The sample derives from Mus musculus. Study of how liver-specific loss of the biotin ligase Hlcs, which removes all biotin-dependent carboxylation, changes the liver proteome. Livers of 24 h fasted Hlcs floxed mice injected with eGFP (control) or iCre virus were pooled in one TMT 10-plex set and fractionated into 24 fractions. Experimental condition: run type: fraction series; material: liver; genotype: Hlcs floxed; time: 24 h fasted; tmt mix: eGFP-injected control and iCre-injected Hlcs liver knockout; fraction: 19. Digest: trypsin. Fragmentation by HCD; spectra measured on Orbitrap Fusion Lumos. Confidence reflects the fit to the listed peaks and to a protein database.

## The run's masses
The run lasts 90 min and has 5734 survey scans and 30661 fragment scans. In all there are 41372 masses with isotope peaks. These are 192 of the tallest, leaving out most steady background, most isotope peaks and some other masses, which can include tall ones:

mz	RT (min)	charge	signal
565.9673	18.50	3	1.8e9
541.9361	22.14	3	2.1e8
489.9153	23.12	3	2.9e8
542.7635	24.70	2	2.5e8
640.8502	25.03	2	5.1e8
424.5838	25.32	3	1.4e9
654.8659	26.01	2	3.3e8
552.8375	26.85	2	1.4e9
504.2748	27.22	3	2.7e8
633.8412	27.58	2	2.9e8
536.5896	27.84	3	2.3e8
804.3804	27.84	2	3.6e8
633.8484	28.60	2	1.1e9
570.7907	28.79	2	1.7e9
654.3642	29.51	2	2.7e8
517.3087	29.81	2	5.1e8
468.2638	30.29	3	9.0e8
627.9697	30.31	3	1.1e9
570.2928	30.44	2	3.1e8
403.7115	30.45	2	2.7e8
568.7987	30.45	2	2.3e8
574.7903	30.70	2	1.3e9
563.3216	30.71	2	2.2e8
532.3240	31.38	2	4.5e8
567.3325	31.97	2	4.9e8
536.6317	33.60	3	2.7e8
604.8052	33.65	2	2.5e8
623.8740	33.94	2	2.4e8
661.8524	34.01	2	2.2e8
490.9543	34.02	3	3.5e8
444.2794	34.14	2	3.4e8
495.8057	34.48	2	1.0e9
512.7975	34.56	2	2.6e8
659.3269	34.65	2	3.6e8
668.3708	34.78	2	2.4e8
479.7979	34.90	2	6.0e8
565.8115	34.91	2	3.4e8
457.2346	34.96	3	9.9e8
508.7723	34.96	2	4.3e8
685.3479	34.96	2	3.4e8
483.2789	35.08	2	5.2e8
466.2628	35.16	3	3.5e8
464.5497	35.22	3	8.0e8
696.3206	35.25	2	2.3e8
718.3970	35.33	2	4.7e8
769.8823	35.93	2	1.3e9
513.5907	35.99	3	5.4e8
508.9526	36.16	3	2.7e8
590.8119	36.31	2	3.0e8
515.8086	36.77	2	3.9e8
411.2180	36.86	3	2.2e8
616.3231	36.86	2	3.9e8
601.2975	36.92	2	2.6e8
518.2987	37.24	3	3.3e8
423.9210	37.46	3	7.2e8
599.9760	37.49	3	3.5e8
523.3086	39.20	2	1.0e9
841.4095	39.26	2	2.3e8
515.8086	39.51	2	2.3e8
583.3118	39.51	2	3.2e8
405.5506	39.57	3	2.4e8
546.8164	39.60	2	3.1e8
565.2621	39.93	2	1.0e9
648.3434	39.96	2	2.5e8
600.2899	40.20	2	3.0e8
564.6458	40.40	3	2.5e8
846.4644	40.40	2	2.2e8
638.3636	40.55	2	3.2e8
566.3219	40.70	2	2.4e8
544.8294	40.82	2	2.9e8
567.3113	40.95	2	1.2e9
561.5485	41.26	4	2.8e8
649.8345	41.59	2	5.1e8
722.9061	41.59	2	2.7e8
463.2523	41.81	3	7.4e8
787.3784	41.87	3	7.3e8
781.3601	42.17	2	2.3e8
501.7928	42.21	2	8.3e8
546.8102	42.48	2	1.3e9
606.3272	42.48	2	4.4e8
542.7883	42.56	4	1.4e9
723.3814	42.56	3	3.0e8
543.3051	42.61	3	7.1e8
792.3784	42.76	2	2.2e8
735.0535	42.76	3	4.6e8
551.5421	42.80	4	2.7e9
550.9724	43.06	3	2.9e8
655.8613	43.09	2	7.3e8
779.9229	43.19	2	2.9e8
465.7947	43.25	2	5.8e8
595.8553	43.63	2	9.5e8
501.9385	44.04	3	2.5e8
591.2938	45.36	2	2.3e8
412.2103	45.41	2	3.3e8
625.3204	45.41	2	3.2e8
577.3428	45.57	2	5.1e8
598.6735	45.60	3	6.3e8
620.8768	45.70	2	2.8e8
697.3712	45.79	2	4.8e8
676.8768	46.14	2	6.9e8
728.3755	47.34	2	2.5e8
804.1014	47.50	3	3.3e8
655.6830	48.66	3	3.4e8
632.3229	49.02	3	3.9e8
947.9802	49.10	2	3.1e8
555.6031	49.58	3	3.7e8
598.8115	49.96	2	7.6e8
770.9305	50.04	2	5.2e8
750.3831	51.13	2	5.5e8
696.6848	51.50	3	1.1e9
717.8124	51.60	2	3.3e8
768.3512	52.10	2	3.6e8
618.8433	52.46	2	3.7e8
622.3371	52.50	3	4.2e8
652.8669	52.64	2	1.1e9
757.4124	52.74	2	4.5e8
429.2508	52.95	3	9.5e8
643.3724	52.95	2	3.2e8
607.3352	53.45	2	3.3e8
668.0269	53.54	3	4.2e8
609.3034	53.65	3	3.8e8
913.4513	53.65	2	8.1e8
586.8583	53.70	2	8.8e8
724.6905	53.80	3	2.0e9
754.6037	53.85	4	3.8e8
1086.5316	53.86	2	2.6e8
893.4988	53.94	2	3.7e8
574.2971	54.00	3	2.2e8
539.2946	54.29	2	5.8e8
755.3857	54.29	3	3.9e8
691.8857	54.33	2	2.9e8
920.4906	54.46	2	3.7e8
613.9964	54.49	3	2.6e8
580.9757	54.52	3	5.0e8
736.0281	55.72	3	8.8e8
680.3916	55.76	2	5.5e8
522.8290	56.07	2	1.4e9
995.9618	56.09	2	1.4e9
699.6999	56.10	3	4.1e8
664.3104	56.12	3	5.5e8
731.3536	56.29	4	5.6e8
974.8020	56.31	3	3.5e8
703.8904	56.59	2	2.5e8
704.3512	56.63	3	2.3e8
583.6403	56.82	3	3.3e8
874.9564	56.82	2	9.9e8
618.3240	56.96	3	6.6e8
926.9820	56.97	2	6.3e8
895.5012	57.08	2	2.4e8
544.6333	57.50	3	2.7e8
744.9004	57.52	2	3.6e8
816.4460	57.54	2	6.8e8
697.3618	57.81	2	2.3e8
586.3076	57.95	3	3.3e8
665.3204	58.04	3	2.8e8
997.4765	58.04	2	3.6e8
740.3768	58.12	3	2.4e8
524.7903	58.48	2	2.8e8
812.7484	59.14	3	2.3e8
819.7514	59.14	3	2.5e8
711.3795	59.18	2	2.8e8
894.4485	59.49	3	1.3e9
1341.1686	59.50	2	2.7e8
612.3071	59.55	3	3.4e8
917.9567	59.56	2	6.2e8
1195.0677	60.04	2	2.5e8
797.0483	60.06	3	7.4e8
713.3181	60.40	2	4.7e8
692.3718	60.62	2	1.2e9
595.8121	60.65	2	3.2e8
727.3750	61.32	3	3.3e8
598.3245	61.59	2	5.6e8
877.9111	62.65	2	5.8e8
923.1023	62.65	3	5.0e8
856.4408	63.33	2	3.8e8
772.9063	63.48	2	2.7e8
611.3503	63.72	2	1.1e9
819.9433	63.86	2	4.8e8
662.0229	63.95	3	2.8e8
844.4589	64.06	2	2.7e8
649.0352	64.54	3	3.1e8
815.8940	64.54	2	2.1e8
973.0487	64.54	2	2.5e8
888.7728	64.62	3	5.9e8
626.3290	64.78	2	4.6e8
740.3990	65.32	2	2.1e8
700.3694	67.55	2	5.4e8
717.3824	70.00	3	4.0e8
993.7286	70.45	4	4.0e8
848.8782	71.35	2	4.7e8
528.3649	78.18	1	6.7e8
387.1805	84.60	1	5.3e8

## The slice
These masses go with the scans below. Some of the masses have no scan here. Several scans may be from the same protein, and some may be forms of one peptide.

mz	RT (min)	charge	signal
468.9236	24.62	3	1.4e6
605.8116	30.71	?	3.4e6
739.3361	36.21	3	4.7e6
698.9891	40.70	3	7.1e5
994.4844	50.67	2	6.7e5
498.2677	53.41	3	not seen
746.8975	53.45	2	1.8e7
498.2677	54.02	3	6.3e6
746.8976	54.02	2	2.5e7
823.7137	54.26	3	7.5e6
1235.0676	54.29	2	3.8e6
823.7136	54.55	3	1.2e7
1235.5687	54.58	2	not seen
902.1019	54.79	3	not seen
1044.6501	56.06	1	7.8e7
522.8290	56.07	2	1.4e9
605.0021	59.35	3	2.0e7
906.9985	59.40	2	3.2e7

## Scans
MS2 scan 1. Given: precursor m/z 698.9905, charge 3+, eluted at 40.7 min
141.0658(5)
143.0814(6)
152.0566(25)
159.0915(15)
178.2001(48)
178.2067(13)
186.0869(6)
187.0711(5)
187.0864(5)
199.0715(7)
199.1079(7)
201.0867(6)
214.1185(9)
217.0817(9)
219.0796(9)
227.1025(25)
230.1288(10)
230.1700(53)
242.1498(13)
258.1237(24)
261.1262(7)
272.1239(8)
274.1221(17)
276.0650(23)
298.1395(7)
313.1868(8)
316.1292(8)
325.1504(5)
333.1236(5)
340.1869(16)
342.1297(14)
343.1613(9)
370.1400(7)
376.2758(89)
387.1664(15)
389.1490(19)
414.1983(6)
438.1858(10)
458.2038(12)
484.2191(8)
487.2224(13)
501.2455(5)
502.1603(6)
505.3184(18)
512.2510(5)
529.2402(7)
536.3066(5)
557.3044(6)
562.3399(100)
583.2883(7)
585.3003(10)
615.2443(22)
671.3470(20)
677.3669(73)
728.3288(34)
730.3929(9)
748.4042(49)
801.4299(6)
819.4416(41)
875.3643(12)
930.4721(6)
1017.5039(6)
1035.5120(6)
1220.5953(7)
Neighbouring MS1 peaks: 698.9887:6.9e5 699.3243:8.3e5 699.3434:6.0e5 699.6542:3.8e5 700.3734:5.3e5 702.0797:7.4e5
Ions assigned: 376.2758: y1 +K(tmt), 505.3184: y2 +E, 562.3399: y3 +G, 677.3669: y4 +D, 748.4042: y5 +A, 819.4416: y6 +A, 1035.5120: y8 +SE, 1220.5953: y10 +AN, 274.1221: b2 +LC(cam), 389.1490: b3 +D, 615.2443: b5 +PE, 728.3288: b6 +I, 875.3643: b7 +M(ox), 730.3929: y5-H2O, 801.4299: y6-H2O, 930.4721: y7-H2O, 1017.5039: y8-H2O, 143.0814: internal-AA, 186.0869: internal-AN, 187.0711: internal-AD, 199.0715: internal-SE-H2O, 199.1079: internal-PE-CO, 201.0867: internal-EA, 217.0817: internal-SE, 219.0796: internal-M(ox)A, 227.1025: internal-PE, 261.1262: internal-IM(ox), 272.1239: internal-EAA, 276.0650: internal-C(cam)D, 333.1236: internal-M(ox)AN, 340.1869: internal-PEI, 342.1297: internal-DPE, 487.2224: internal-PEIM(ox), 502.1603: internal-C(cam)DPE, 230.1700: whole tag
Peptide call: LC(cam)DPEIM(ox)ANSEAADGEK(tmt) [near certain]
From: GRIP and coiled-coil domain-containing protein 1 (Gcc1, Q9D4H2)

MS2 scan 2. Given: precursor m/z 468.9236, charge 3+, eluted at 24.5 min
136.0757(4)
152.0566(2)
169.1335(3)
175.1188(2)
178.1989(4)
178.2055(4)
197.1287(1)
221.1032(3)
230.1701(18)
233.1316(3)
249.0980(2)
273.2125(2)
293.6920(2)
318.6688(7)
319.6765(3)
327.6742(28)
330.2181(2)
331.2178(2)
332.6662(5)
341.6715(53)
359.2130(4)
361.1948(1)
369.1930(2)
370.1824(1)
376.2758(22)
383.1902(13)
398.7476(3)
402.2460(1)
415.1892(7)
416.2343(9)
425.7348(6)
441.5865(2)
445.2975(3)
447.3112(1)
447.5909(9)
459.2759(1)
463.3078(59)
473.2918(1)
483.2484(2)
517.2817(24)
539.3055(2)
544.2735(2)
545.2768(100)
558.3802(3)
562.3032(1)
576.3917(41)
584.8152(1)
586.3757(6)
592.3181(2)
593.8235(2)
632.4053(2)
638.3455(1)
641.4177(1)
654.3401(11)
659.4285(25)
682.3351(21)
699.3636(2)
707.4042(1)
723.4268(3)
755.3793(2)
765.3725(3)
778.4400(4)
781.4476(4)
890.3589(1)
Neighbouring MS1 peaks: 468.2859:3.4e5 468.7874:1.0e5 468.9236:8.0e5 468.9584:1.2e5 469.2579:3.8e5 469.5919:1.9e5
Ions assigned: 376.2758: y1 +K(tmt), 463.3078: y2 +S, 576.3917: y3 +L, 723.4268: y4 +M(ox), 359.2130: b1 +(tmt)-E, 416.2343: b2 +G, 545.2768: b3 +E, 682.3351: b4 +H, 341.6715: b4^2, 415.1892: b5^2 +M(ox), 445.2975: y2-H2O, 558.3802: y3-H2O, 659.4285: y4-CH4SO, 332.6662: b4-H2O^2, 765.3725: b5-CH4SO, 331.2178: a1, 517.2817: a3, 654.3401: a4, 447.5909: p-CH4SO^3, 230.1701: whole tag
Peptide call: (tmt)-EGEHM(ox)LSK(tmt) [near certain]
From: Synaptojanin-1 (Synj1, Q8CHC4)

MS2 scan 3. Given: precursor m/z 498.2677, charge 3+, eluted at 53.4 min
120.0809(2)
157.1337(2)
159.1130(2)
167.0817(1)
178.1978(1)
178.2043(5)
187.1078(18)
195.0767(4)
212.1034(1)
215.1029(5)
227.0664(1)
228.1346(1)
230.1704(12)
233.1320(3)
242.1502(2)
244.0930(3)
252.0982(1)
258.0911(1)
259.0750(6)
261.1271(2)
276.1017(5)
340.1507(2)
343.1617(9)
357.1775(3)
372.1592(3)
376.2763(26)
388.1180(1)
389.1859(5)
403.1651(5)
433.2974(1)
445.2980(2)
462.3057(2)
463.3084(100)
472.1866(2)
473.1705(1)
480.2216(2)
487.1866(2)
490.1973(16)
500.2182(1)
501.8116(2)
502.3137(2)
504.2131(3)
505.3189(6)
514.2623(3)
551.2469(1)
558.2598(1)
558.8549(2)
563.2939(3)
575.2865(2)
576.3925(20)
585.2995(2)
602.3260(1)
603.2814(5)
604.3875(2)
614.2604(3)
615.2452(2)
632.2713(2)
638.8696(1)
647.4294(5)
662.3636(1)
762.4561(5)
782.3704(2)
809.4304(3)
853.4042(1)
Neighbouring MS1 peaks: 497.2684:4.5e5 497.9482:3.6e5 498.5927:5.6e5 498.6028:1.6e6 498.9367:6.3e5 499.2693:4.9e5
Ions assigned: 376.2763: y1 +K(tmt), 463.3084: y2 +S, 576.3925: y3 +I, 647.4294: y4 +A, 762.4561: y5 +D, 215.1029: b2 +DV, 343.1617: b3 +Q, 490.1973: b4 +M(ox), 603.2814: b5 +L, 445.2980: y2-H2O, 472.1866: b4-H2O, 473.1705: b4-NH3, 782.3704: b7-CH4SO, 853.4042: b8-CH4SO, 187.1078: a2, 575.2865: a5, 228.1346: internal-VQ, 233.1320: internal-M(ox)L-CO, 242.1502: internal-LQ, 244.0930: internal-QD, 261.1271: internal-M(ox)L, 276.1017: internal-QM(ox), 357.1775: internal-LQD, 389.1859: internal-QM(ox)L, 504.2131: internal-M(ox)LQD, 230.1704: whole tag
Peptide call: DVQM(ox)LQDAISK(tmt) [near certain]
From: Hsp90 co-chaperone Cdc37 (Cdc37, Q61081)

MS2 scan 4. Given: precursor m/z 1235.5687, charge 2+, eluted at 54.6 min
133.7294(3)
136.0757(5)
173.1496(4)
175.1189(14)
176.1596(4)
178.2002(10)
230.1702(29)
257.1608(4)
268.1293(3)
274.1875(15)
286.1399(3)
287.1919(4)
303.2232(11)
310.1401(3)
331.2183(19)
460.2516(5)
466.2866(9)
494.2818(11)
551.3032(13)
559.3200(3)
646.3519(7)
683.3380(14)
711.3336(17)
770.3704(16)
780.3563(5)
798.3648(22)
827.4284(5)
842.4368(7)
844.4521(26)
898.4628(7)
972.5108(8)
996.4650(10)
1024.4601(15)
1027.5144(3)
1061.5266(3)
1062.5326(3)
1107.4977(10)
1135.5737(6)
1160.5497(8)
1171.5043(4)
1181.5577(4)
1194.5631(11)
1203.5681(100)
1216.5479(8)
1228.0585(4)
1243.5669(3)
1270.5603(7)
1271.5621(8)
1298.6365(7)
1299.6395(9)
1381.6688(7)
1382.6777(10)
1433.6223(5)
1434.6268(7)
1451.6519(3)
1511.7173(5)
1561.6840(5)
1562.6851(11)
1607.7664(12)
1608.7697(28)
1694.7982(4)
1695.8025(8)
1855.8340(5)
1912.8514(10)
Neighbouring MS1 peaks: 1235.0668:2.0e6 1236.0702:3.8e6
Ions assigned: 175.1189: y1 +R, 274.1875: y2 +V, 460.2516: y4 +GE, 559.3200: y5 +V, 646.3519: y6 +S, 844.4521: y8 +PT, 972.5108: y9 +Q, 1135.5737: y10 +Y, 1298.6365: y11 +Y, 331.2183: b1 +(tmt)-T, 494.2818: b2 +Y, 551.3032: b3 +G, 711.3336: b4 +C(cam), 798.3648: b5 +S, 1024.4601: b7 +PE, 1171.5043: b8 +M(ox), 257.1608: y2-NH3, 827.4284: y8-NH3, 1381.6688: y12-CH4SO, 1607.7664: y14-CH4SO, 1694.7982: y15-CH4SO, 780.3563: b5-H2O, 1107.4977: b8-CH4SO, 1270.5603: b9-CH4SO, 1433.6223: b10-CH4SO, 1561.6840: b11-CH4SO, 303.2232: a1, 466.2866: a2, 683.3380: a4, 770.3704: a5, 996.4650: a7, 268.1293: internal-PTS-H2O, 286.1399: internal-PTS, 136.0757: imm(Y), 230.1702: whole tag, 1271.5621: b9-CH4SO M+1, 1299.6395: y11 M+1, 1382.6777: y12-CH4SO M+1, 1434.6268: b10-CH4SO M+1, 1562.6851: b11-CH4SO M+1, 1608.7697: y14-CH4SO M+1, 1695.8025: y15-CH4SO M+1
Peptide call: (tmt)-TYGC(cam)SPEM(ox)YYQPTSVGEVR at M+1 [near certain]
From: L-gulonolactone oxidase (Gulo, P58710)

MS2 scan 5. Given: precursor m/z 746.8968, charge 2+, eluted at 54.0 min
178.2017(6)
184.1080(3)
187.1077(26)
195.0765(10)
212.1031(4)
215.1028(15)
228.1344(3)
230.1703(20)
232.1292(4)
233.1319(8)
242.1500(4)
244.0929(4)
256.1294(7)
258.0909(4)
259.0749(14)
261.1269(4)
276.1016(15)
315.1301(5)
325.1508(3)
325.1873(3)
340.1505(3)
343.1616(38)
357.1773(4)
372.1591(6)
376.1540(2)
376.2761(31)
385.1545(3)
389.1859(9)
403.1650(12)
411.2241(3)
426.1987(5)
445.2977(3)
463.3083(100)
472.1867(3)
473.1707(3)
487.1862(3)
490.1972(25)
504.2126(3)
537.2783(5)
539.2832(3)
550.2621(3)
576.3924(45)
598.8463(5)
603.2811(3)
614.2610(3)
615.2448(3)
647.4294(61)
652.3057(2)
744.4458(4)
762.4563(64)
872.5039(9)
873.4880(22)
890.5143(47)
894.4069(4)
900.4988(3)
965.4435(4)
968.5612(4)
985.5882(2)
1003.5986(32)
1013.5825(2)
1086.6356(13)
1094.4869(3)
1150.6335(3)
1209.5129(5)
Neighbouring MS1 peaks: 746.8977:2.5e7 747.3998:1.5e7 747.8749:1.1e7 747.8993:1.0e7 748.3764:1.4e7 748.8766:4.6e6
The same neutral mass as scan 3, at another charge. Shared peaks include that scan's b3, b4, b5, y1, y2, y3, y4 and y5.
Ions assigned: 376.2761: y1 +K(tmt), 463.3083: y2 +S, 576.3924: y3 +I, 647.4294: y4 +A, 762.4563: y5 +D, 890.5143: y6 +Q, 1003.5986: y7 +L, 1150.6335: y8 +M(ox), 215.1028: b2 +DV, 343.1616: b3 +Q, 490.1972: b4 +M(ox), 603.2811: b5 +L, 445.2977: y2-H2O, 744.4458: y5-H2O, 872.5039: y6-H2O, 873.4880: y6-NH3, 985.5882: y7-H2O, 1086.6356: y8-CH4SO, 325.1508: b3-H2O, 426.1987: b4-CH4SO, 472.1867: b4-H2O, 473.1707: b4-NH3, 539.2832: b5-CH4SO, 187.1077: a2, 228.1344: internal-VQ, 233.1319: internal-M(ox)L-CO, 242.1500: internal-LQ, 244.0929: internal-QD, 261.1269: internal-M(ox)L, 276.1016: internal-QM(ox), 315.1301: internal-QDA, 357.1773: internal-LQD, 389.1859: internal-QM(ox)L, 504.2126: internal-M(ox)LQD, 230.1703: whole tag
Peptide call: DVQM(ox)LQDAISK(tmt) [near certain]
From: Hsp90 co-chaperone Cdc37 (Cdc37, Q61081)

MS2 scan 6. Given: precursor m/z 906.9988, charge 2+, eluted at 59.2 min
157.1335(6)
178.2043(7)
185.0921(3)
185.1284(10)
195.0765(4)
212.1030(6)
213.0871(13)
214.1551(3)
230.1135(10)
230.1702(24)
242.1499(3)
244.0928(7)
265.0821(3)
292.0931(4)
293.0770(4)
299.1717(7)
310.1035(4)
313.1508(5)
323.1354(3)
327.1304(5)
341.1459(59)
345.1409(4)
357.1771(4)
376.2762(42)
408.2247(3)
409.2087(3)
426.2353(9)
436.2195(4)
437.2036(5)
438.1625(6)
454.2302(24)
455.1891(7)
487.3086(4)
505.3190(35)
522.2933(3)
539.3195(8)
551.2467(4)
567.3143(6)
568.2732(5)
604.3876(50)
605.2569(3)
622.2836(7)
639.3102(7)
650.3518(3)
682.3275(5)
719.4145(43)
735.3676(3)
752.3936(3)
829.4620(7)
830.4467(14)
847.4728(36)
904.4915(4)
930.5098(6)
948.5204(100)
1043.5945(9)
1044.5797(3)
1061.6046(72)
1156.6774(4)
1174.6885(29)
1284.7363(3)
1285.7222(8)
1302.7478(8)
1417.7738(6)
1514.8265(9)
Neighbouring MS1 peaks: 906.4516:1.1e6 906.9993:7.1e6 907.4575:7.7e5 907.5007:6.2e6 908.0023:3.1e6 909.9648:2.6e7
Ions assigned: 376.2762: y1 +K(tmt), 505.3190: y2 +E, 604.3876: y3 +V, 719.4145: y4 +D, 847.4728: y5 +Q, 948.5204: y6 +T, 1061.6046: y7 +L, 1174.6885: y8 +L, 1302.7478: y9 +Q, 1417.7738: y10 +D, 1514.8265: y11 +P, 185.1284: b2 +IA, 299.1717: b3 +N, 639.3102: b6 +PDQ, 752.3936: b7 +L, 487.3086: y2-H2O, 829.4620: y5-H2O, 830.4467: y5-NH3, 930.5098: y6-H2O, 1043.5945: y7-H2O, 1044.5797: y7-NH3, 1156.6774: y8-H2O, 1284.7363: y9-H2O, 1285.7222: y9-NH3, 622.2836: b6-NH3, 735.3676: b7-NH3, 157.1335: a2, 185.0921: internal-PD-CO, 212.1030: internal-NP, 213.0871: internal-PD, 214.1551: internal-QL-CO, 230.1135: internal-TQ, 242.1499: internal-QL, 244.0928: internal-DQ, 327.1304: internal-NPD, 341.1459: internal-PDQ, 345.1409: internal-TQD, 357.1771: internal-DQL, 454.2302: internal-PDQL, 455.1891: internal-NPDQ, 567.3143: internal-PDQLL, 230.1702: whole tag
Peptide call: IANPDQLLTQDVEK(tmt) [near certain]
From: ATP-binding cassette sub-family D member 3 (Abcd3, P55096)

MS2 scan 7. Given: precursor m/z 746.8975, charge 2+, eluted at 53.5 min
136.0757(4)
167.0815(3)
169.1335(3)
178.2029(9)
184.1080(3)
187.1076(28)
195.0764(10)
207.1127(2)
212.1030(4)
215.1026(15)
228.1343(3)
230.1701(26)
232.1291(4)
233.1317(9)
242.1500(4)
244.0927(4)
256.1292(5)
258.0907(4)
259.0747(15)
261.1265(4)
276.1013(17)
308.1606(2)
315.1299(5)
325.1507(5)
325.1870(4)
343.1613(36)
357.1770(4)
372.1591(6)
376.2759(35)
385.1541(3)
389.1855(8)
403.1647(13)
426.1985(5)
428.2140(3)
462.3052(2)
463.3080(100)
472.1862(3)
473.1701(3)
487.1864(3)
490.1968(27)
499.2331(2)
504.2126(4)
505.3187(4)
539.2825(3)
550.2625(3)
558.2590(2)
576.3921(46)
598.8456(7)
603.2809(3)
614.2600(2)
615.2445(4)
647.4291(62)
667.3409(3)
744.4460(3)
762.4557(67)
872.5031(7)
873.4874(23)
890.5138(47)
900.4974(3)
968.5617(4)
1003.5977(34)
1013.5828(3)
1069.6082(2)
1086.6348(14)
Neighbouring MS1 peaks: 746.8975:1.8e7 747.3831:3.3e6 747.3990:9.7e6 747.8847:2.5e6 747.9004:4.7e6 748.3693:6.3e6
The same neutral mass as scan 3, in a different charge state and at about the same time. Recurring here: scan 3's b3, b4, b5, y1, y2, y3, y4 and y5.
Ions assigned: 376.2759: y1 +K(tmt), 463.3080: y2 +S, 576.3921: y3 +I, 647.4291: y4 +A, 762.4557: y5 +D, 890.5138: y6 +Q, 1003.5977: y7 +L, 215.1026: b2 +DV, 343.1613: b3 +Q, 490.1968: b4 +M(ox), 603.2809: b5 +L, 744.4460: y5-H2O, 872.5031: y6-H2O, 873.4874: y6-NH3, 1086.6348: y8-CH4SO, 325.1507: b3-H2O, 426.1985: b4-CH4SO, 472.1862: b4-H2O, 473.1701: b4-NH3, 539.2825: b5-CH4SO, 667.3409: b6-CH4SO, 187.1076: a2, 228.1343: internal-VQ, 233.1317: internal-M(ox)L-CO, 242.1500: internal-LQ, 244.0927: internal-QD, 261.1265: internal-M(ox)L, 276.1013: internal-QM(ox), 315.1299: internal-QDA, 357.1770: internal-LQD, 389.1855: internal-QM(ox)L, 428.2140: internal-LQDA, 504.2126: internal-M(ox)LQD, 230.1701: whole tag
Peptide call: DVQM(ox)LQDAISK(tmt) [near certain]
From: Hsp90 co-chaperone Cdc37 (Cdc37, Q61081)

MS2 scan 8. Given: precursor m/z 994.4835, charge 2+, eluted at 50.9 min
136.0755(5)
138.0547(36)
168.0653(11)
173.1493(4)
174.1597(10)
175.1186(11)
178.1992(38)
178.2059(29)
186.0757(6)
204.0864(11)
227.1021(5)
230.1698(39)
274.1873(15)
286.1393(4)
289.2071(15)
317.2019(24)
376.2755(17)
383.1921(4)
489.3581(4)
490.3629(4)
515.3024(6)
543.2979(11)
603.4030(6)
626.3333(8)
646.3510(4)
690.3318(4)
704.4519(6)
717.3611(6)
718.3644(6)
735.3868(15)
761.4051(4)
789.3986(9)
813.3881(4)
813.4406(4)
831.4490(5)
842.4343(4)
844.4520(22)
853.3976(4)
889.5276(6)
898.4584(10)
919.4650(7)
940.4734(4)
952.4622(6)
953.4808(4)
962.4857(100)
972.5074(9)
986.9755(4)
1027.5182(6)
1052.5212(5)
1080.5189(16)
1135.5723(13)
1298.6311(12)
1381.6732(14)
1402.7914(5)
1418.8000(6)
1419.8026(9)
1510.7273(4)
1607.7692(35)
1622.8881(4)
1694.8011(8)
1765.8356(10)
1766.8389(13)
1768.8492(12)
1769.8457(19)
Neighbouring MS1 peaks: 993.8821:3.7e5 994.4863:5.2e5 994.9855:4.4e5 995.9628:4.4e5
Ions assigned: 175.1186: y1 +R, 274.1873: y2 +V, 646.3510: y6, 844.4520: y8 +PT, 972.5074: y9 +Q, 1135.5723: y10 +Y, 1298.6311: y11 +Y, 317.2019: b1 +(tmt)-S, 543.2979: b3 +PE, 690.3318: b4 +M(ox), 853.3976: b5 +Y, 1381.6732: y12-CH4SO, 1607.7692: y14-CH4SO, 626.3333: b4-CH4SO, 789.3986: b5-CH4SO, 952.4622: b6-CH4SO, 1080.5189: b7-CH4SO, 289.2071: a1, 515.3024: a3, 962.4857: p-CH4SO^2, 286.1393: internal-PTS, 136.0755: imm(Y), 230.1698: whole tag
Peptide call: (tmt)-SPEM(ox)YYQPTSVGEVR [near certain]
From: L-gulonolactone oxidase (Gulo, P58710)

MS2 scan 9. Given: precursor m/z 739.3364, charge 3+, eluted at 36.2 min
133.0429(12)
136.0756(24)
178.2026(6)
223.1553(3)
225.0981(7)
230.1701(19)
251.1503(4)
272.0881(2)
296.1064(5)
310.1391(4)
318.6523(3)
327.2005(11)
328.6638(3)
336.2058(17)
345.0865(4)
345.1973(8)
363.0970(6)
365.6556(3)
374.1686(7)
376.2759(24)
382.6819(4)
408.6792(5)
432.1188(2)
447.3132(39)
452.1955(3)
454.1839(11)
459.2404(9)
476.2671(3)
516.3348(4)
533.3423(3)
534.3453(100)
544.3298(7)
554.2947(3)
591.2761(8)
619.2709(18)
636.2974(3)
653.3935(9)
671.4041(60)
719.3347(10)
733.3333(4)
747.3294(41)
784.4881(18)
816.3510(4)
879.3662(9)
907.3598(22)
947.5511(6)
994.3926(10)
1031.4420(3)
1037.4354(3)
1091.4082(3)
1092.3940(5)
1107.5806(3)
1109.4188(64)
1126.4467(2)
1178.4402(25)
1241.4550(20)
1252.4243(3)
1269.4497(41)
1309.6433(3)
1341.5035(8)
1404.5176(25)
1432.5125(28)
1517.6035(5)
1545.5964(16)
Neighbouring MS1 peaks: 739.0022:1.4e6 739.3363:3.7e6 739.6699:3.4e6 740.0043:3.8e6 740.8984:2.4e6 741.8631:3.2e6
Ions assigned: 376.2759: y1 +K(tmt), 447.3132: y2 +A, 534.3453: y3 +S, 671.4041: y4 +H, 336.2058: y4^2, 784.4881: y5 +L, 947.5511: y6 +Y, 1107.5806: y7 +C(cam), 554.2947: y7^2, 1309.6433: y9 +SD, 345.1973: b1 +(tmt)-D, 459.2404: b2 +N, 619.2709: b3 +C(cam), 747.3294: b4 +Q, 907.3598: b5 +C(cam), 994.3926: b6 +S, 1109.4188: b7 +D, 1269.4497: b8 +C(cam), 1432.5125: b9 +Y, 1545.5964: b10 +L, 516.3348: y3-H2O, 653.3935: y4-H2O, 327.2005: y4-H2O^2, 1091.4082: b7-H2O, 1092.3940: b7-NH3, 1252.4243: b8-NH3, 591.2761: a3, 719.3347: a4, 879.3662: a5, 1241.4550: a8, 1404.5176: a9, 1517.6035: a10, 733.3333: p-H2O^3, 223.1553: internal-LH-CO, 225.0981: internal-HS, 251.1503: internal-LH, 345.0865: internal-C(cam)SD-H2O, 363.0970: internal-C(cam)SD, 133.0429: imm(C(cam)), 136.0756: imm(Y), 230.1701: whole tag
Peptide call: (tmt)-DNC(cam)QC(cam)SDC(cam)YLHSAK(tmt) [near certain]
From: Gamma-butyrobetaine dioxygenase (Bbox1, Q924Y0)

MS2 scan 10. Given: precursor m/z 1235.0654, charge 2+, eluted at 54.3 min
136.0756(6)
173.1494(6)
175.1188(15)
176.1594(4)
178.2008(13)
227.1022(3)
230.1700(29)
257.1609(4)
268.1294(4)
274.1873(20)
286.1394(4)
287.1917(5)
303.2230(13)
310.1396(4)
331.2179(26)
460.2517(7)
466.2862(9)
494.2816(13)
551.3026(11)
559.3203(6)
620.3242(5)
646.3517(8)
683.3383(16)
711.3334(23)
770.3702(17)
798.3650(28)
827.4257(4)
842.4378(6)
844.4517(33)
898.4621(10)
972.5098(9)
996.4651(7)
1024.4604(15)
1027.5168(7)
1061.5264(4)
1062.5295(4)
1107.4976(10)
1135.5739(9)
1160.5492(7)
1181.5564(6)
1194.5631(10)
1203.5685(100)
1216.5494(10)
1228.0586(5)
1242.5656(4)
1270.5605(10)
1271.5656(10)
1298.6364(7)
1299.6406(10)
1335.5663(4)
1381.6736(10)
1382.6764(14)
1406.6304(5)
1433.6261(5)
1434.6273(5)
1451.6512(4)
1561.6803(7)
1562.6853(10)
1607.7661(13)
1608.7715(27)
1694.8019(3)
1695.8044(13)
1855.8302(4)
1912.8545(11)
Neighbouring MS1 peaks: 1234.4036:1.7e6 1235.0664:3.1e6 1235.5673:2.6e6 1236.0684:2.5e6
Compared with scan 8, this peptide measures about 481.16 Da heavier. Recurring here: scan 8's y1, y2, y6, y8, y9, y10 and y11. Moved by the same mass: that scan's b1 to 798.3650 (b5 here), b3 to 1024.4604 (b7 here).
Ions assigned: 175.1188: y1 +R, 274.1873: y2 +V, 460.2517: y4 +GE, 559.3203: y5 +V, 646.3517: y6 +S, 844.4517: y8 +PT, 972.5098: y9 +Q, 1135.5739: y10 +Y, 1298.6364: y11 +Y, 331.2179: b1 +(tmt)-T, 494.2816: b2 +Y, 551.3026: b3 +G, 711.3334: b4 +C(cam), 798.3650: b5 +S, 1024.4604: b7 +PE, 257.1609: y2-NH3, 827.4257: y8-NH3, 1381.6736: y12-CH4SO, 1607.7661: y14-CH4SO, 1694.8019: y15-CH4SO, 1107.4976: b8-CH4SO, 1270.5605: b9-CH4SO, 1433.6261: b10-CH4SO, 1561.6803: b11-CH4SO, 303.2230: a1, 466.2862: a2, 683.3383: a4, 770.3702: a5, 996.4651: a7, 268.1294: internal-PTS-H2O, 286.1394: internal-PTS, 136.0756: imm(Y), 230.1700: whole tag, 1271.5656: b9-CH4SO M+1, 1299.6406: y11 M+1, 1382.6764: y12-CH4SO M+1, 1434.6273: b10-CH4SO M+1, 1562.6853: b11-CH4SO M+1
Peptide call: (tmt)-TYGC(cam)SPEM(ox)YYQPTSVGEVR [near certain]
From: L-gulonolactone oxidase (Gulo, P58710)

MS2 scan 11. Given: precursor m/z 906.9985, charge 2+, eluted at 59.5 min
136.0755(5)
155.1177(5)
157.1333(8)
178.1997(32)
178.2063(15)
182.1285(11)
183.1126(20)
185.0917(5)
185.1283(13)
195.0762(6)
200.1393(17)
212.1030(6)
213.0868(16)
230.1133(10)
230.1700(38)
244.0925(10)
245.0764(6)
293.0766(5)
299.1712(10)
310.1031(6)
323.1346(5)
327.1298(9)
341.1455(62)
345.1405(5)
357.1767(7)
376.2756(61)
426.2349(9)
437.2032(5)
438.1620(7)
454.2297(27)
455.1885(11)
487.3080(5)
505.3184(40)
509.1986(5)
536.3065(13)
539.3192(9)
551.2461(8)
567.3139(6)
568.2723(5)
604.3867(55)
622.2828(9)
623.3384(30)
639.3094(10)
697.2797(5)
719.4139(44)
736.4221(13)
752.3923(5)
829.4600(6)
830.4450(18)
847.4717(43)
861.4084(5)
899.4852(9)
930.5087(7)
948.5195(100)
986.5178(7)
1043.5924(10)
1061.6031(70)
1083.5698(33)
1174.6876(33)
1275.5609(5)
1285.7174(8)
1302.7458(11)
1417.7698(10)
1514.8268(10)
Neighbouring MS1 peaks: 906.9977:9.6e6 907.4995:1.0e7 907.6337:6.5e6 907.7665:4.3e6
Same precursor as scan 6 and at about the same time. Shared peaks include scan 6's y4, y5, y6, y7, y8, y9, y10 and y11.
Ions assigned: 376.2756: y1 +K(tmt), 505.3184: y2 +E, 604.3867: y3 +V, 719.4139: y4 +D, 847.4717: y5 +Q, 948.5195: y6 +T, 1061.6031: y7 +L, 1174.6876: y8 +L, 1302.7458: y9 +Q, 1417.7698: y10 +D, 1514.8268: y11 +P, 185.1283: b2 +IA, 299.1712: b3 +N, 639.3094: b6 +PDQ, 752.3923: b7 +L, 487.3080: y2-H2O, 829.4600: y5-H2O, 830.4450: y5-NH3, 930.5087: y6-H2O, 1043.5924: y7-H2O, 1285.7174: y9-NH3, 622.2828: b6-NH3, 157.1333: a2, 185.0917: internal-PD-CO, 212.1030: internal-NP, 213.0868: internal-PD, 230.1133: internal-TQ, 244.0925: internal-DQ, 327.1298: internal-NPD, 341.1455: internal-PDQ, 345.1405: internal-TQD, 357.1767: internal-DQL, 454.2297: internal-PDQL, 455.1885: internal-NPDQ, 567.3139: internal-PDQLL, 230.1700: whole tag
Peptide call: IANPDQLLTQDVEK(tmt) [near certain]
From: ATP-binding cassette sub-family D member 3 (Abcd3, P55096)

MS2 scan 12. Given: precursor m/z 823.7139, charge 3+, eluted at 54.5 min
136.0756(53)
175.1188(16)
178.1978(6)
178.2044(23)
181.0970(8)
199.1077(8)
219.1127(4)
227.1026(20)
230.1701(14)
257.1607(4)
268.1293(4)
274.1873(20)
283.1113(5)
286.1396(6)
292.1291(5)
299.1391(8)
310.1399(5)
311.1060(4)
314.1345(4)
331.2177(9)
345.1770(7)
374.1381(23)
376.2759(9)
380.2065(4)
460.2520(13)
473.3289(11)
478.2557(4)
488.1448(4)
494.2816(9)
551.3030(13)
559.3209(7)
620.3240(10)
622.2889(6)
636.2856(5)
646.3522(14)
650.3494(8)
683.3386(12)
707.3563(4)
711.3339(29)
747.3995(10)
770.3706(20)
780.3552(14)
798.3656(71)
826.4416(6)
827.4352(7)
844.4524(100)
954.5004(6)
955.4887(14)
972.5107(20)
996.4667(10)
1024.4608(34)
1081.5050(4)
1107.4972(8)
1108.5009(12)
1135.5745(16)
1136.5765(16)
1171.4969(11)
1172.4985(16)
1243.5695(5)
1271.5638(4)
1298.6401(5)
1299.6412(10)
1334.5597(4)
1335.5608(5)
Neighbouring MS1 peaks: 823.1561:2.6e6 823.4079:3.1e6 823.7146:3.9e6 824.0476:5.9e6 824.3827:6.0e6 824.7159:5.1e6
The same neutral mass as scan 10, at another charge and at about the same time. Recurring here: that scan's y2, y4, y5, y6, y8, y9, y10 and y11.
Ions assigned: 175.1188: y1 +R, 274.1873: y2 +V, 460.2520: y4 +GE, 559.3209: y5 +V, 646.3522: y6 +S, 747.3995: y7 +T, 844.4524: y8 +P, 972.5107: y9 +Q, 1135.5745: y10 +Y, 1298.6401: y11 +Y, 331.2177: b1 +(tmt)-T, 494.2816: b2 +Y, 551.3030: b3 +G, 711.3339: b4 +C(cam), 798.3656: b5 +S, 1024.4608: b7 +PE, 1171.4969: b8 +M(ox), 1334.5597: b9 +Y, 257.1607: y2-NH3, 826.4416: y8-H2O, 954.5004: y9-H2O, 955.4887: y9-NH3, 780.3552: b5-H2O, 1107.4972: b8-CH4SO, 683.3386: a4, 770.3706: a5, 996.4667: a7, 181.0970: internal-PT-H2O, 199.1077: internal-PT, 227.1026: internal-PE, 268.1293: internal-PTS-H2O, 283.1113: internal-M(ox)Y-CO, 286.1396: internal-PTS, 292.1291: internal-YQ, 311.1060: internal-M(ox)Y, 314.1345: internal-SPE, 345.1770: internal-TSVG, 374.1381: internal-PEM(ox), 136.0756: imm(Y), 230.1701: whole tag, 1108.5009: b8-CH4SO M+1, 1136.5765: y10 M+1, 1172.4985: b8 M+1, 1335.5608: b9 M+1
Peptide call: (tmt)-TYGC(cam)SPEM(ox)YYQPTSVGEVR [near certain]
From: L-gulonolactone oxidase (Gulo, P58710)

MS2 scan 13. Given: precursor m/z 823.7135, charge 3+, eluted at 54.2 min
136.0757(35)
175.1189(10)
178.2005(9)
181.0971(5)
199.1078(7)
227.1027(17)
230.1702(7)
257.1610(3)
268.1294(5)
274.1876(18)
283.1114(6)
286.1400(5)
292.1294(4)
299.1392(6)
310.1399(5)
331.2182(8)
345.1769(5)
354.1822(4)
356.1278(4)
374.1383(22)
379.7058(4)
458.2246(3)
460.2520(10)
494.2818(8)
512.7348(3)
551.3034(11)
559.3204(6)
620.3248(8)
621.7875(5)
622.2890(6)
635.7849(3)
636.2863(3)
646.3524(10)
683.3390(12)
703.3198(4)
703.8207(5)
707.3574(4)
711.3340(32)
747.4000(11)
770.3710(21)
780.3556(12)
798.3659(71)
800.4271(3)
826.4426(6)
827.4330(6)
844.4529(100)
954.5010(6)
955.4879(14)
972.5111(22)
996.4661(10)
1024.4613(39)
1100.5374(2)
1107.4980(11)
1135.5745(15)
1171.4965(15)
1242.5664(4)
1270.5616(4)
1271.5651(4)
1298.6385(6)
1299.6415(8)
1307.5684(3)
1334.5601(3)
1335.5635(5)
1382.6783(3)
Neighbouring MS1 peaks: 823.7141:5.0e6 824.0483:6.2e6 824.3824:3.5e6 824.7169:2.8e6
Same precursor as scan 12 and at about the same time. The peaks in common include scan 12's y4, y5, y6, y7, y8, y9, y10 and y11.
Ions assigned: 175.1189: y1 +R, 274.1876: y2 +V, 460.2520: y4 +GE, 559.3204: y5 +V, 646.3524: y6 +S, 747.4000: y7 +T, 844.4529: y8 +P, 972.5111: y9 +Q, 1135.5745: y10 +Y, 1298.6385: y11 +Y, 331.2182: b1 +(tmt)-T, 494.2818: b2 +Y, 551.3034: b3 +G, 711.3340: b4 +C(cam), 798.3659: b5 +S, 1024.4613: b7 +PE, 1171.4965: b8 +M(ox), 1334.5601: b9 +Y, 257.1610: y2-NH3, 826.4426: y8-H2O, 827.4330: y8-NH3, 954.5010: y9-H2O, 955.4879: y9-NH3, 780.3556: b5-H2O, 1107.4980: b8-CH4SO, 1270.5616: b9-CH4SO, 683.3390: a4, 770.3710: a5, 996.4661: a7, 181.0971: internal-PT-H2O, 199.1078: internal-PT, 227.1027: internal-PE, 268.1294: internal-PTS-H2O, 286.1400: internal-PTS, 292.1294: internal-YQ, 345.1769: internal-TSVG, 356.1278: internal-PEM(ox)-H2O, 374.1383: internal-PEM(ox), 136.0757: imm(Y), 230.1702: whole tag, 1271.5651: b9-CH4SO M+1, 1299.6415: y11 M+1, 1335.5635: b9 M+1
Peptide call: (tmt)-TYGC(cam)SPEM(ox)YYQPTSVGEVR [near certain]
From: L-gulonolactone oxidase (Gulo, P58710)

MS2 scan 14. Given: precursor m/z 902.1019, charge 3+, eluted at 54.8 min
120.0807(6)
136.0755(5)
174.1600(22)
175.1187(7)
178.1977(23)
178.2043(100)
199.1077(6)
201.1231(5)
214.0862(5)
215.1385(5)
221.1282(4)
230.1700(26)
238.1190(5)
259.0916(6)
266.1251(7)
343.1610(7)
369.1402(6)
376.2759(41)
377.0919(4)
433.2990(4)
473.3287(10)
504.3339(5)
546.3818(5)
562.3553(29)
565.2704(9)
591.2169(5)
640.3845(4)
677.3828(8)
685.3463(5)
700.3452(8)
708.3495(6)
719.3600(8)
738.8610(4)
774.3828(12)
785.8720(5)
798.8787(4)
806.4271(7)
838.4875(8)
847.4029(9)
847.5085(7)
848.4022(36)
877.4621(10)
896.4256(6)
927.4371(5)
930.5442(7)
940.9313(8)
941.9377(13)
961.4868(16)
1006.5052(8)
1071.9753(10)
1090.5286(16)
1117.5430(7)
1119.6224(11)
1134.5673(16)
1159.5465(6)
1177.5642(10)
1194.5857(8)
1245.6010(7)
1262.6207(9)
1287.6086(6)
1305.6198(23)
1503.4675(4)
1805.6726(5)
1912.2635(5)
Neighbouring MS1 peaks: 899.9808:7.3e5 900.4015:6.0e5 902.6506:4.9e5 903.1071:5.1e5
Ions assigned: 376.2759: y1 +K(tmt), 562.3553: y2 +W, 677.3828: y3 +D, 806.4271: y4 +E, 877.4621: y5 +A, 1006.5052: y6 +E, 1134.5673: y7 +Q, 1262.6207: y8 +Q, 700.3452: y9^2 +H, 719.3600: b4, 848.4022: b5 +E, 961.4868: b6 +L, 1090.5286: b7 +E, 1177.5642: b8 +S, 1305.6198: b9 +Q, 785.8720: b11^2 +HQ, 1071.9753: b16^2, 1117.5430: y7-NH3, 1245.6010: y8-NH3, 798.8787: y11-H2O^2, 1159.5465: b8-H2O, 1287.6086: b9-H2O, 940.9313: b14-H2O^2, 896.4256: p-NH3^3, 259.0916: internal-EE, 266.1251: internal-QH, 230.1700: whole tag
Peptide call: (tmt)-LSC(cam)EELESQHQQEAEDWK(tmt) [near certain]
From: GRIP and coiled-coil domain-containing protein 1 (Gcc1, Q9D4H2)

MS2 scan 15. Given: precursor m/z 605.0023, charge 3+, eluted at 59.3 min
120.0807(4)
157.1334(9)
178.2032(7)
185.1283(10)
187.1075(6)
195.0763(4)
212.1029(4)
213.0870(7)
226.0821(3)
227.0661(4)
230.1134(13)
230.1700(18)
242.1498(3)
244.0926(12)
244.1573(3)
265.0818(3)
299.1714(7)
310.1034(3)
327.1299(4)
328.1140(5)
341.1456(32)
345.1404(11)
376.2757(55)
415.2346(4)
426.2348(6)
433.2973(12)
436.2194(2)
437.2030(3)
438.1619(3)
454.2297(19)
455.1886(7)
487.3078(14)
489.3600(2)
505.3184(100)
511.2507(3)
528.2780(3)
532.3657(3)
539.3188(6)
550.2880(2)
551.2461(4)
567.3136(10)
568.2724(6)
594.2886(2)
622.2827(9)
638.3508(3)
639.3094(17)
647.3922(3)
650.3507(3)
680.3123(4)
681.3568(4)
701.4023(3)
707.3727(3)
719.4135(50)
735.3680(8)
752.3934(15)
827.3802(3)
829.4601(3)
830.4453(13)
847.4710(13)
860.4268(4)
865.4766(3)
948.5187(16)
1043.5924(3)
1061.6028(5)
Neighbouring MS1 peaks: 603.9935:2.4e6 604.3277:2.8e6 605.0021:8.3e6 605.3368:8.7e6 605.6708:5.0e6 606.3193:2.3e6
Same neutral mass as scan 6, at another charge and at about the same time. Recurring here: that scan's b6, b7, y1, y2, y4, y5, y6 and y7.
Ions assigned: 376.2757: y1 +K(tmt), 505.3184: y2 +E, 719.4135: y4 +DV, 847.4710: y5 +Q, 948.5187: y6 +T, 1061.6028: y7 +L, 185.1283: b2 +IA, 299.1714: b3 +N, 511.2507: b5 +PD, 639.3094: b6 +Q, 752.3934: b7 +L, 865.4766: b8 +L, 487.3078: y2-H2O, 244.1573: y2-H2O^2, 701.4023: y4-H2O, 829.4601: y5-H2O, 830.4453: y5-NH3, 415.2346: y5-H2O^2, 1043.5924: y7-H2O, 622.2827: b6-NH3, 735.3680: b7-NH3, 157.1334: a2, 212.1029: internal-NP, 213.0870: internal-PD, 230.1134: internal-TQ, 242.1498: internal-QL, 244.0926: internal-DQ, 327.1299: internal-NPD, 341.1456: internal-PDQ, 345.1404: internal-TQD, 454.2297: internal-PDQL, 455.1886: internal-NPDQ, 567.3136: internal-PDQLL, 230.1700: whole tag
Peptide call: IANPDQLLTQDVEK(tmt) [near certain]
From: ATP-binding cassette sub-family D member 3 (Abcd3, P55096)

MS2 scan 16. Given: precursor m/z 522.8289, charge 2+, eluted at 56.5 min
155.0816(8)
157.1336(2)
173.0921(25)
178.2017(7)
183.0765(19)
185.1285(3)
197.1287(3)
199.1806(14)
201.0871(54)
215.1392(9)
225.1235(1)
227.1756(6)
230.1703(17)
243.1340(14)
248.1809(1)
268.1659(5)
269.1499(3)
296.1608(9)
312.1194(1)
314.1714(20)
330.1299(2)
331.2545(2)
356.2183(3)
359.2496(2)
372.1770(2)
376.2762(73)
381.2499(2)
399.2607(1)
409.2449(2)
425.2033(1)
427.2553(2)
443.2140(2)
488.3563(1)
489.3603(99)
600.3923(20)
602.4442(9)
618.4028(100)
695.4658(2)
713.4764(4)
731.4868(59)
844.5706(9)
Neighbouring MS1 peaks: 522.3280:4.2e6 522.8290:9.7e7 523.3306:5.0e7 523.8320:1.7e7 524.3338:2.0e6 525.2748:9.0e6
Ions assigned: 376.2762: y1 +K(tmt), 489.3603: y2 +L, 618.4028: y3 +E, 731.4868: y4 +L, 844.5706: y5 +L, 201.0871: b2 +EA, 314.1714: b3 +L, 427.2553: b4 +L, 359.2496: y1-NH3, 600.3923: y3-H2O, 713.4764: y4-H2O, 183.0765: b2-H2O, 296.1608: b3-H2O, 409.2449: b4-H2O, 173.0921: a2, 399.2607: a4, 157.1336: internal-AL-CO, 185.1285: internal-AL, 199.1806: internal-LL-CO, 215.1392: internal-LE-CO, 225.1235: internal-LE-H2O, 227.1756: internal-LL, 243.1340: internal-LE, 356.2183: internal-LLE, 230.1703: whole tag
Peptide call: EALLELK(tmt) [near certain]
From: L-gulonolactone oxidase (Gulo, P58710)

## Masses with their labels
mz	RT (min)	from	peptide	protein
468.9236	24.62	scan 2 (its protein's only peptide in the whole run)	(tmt)-EGEHM(ox)LSK(tmt)	Synj1 (rests on one peptide)
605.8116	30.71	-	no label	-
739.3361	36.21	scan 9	(tmt)-DNC(cam)QC(cam)SDC(cam)YLHSAK(tmt)	Bbox1
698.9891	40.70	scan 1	LC(cam)DPEIM(ox)ANSEAADGEK(tmt)	Gcc1
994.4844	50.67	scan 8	(tmt)-SPEM(ox)YYQPTSVGEVR	Gulo
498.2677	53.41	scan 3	DVQM(ox)LQDAISK(tmt)	Cdc37
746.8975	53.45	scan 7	DVQM(ox)LQDAISK(tmt)	Cdc37
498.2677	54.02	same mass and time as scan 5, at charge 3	DVQM(ox)LQDAISK(tmt)	Cdc37
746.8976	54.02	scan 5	DVQM(ox)LQDAISK(tmt)	Cdc37
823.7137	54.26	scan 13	(tmt)-TYGC(cam)SPEM(ox)YYQPTSVGEVR	Gulo
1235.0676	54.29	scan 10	(tmt)-TYGC(cam)SPEM(ox)YYQPTSVGEVR	Gulo
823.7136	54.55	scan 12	(tmt)-TYGC(cam)SPEM(ox)YYQPTSVGEVR	Gulo
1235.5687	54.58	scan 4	(tmt)-TYGC(cam)SPEM(ox)YYQPTSVGEVR at M+1	Gulo
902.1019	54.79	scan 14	(tmt)-LSC(cam)EELESQHQQEAEDWK(tmt)	Gcc1
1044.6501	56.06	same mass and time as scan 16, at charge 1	EALLELK(tmt)	Gulo
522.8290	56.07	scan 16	EALLELK(tmt)	Gulo
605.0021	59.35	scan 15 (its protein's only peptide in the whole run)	IANPDQLLTQDVEK(tmt)	Abcd3 (rests on one peptide)
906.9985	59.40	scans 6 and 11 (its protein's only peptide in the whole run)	IANPDQLLTQDVEK(tmt)	Abcd3 (rests on one peptide)

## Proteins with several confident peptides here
- Scans 1 and 14: 2 peptides of GRIP and coiled-coil domain-containing protein 1 (Gcc1, Q9D4H2). These scans cover residues 459-475 and 536-553 of its 778 residues.
- Scans 4, 8, 10, 12, 13 and 16: 3 peptides of L-gulonolactone oxidase (Gulo, P58710). These scans cover residues 16-34 and 318-324 of its 440 residues.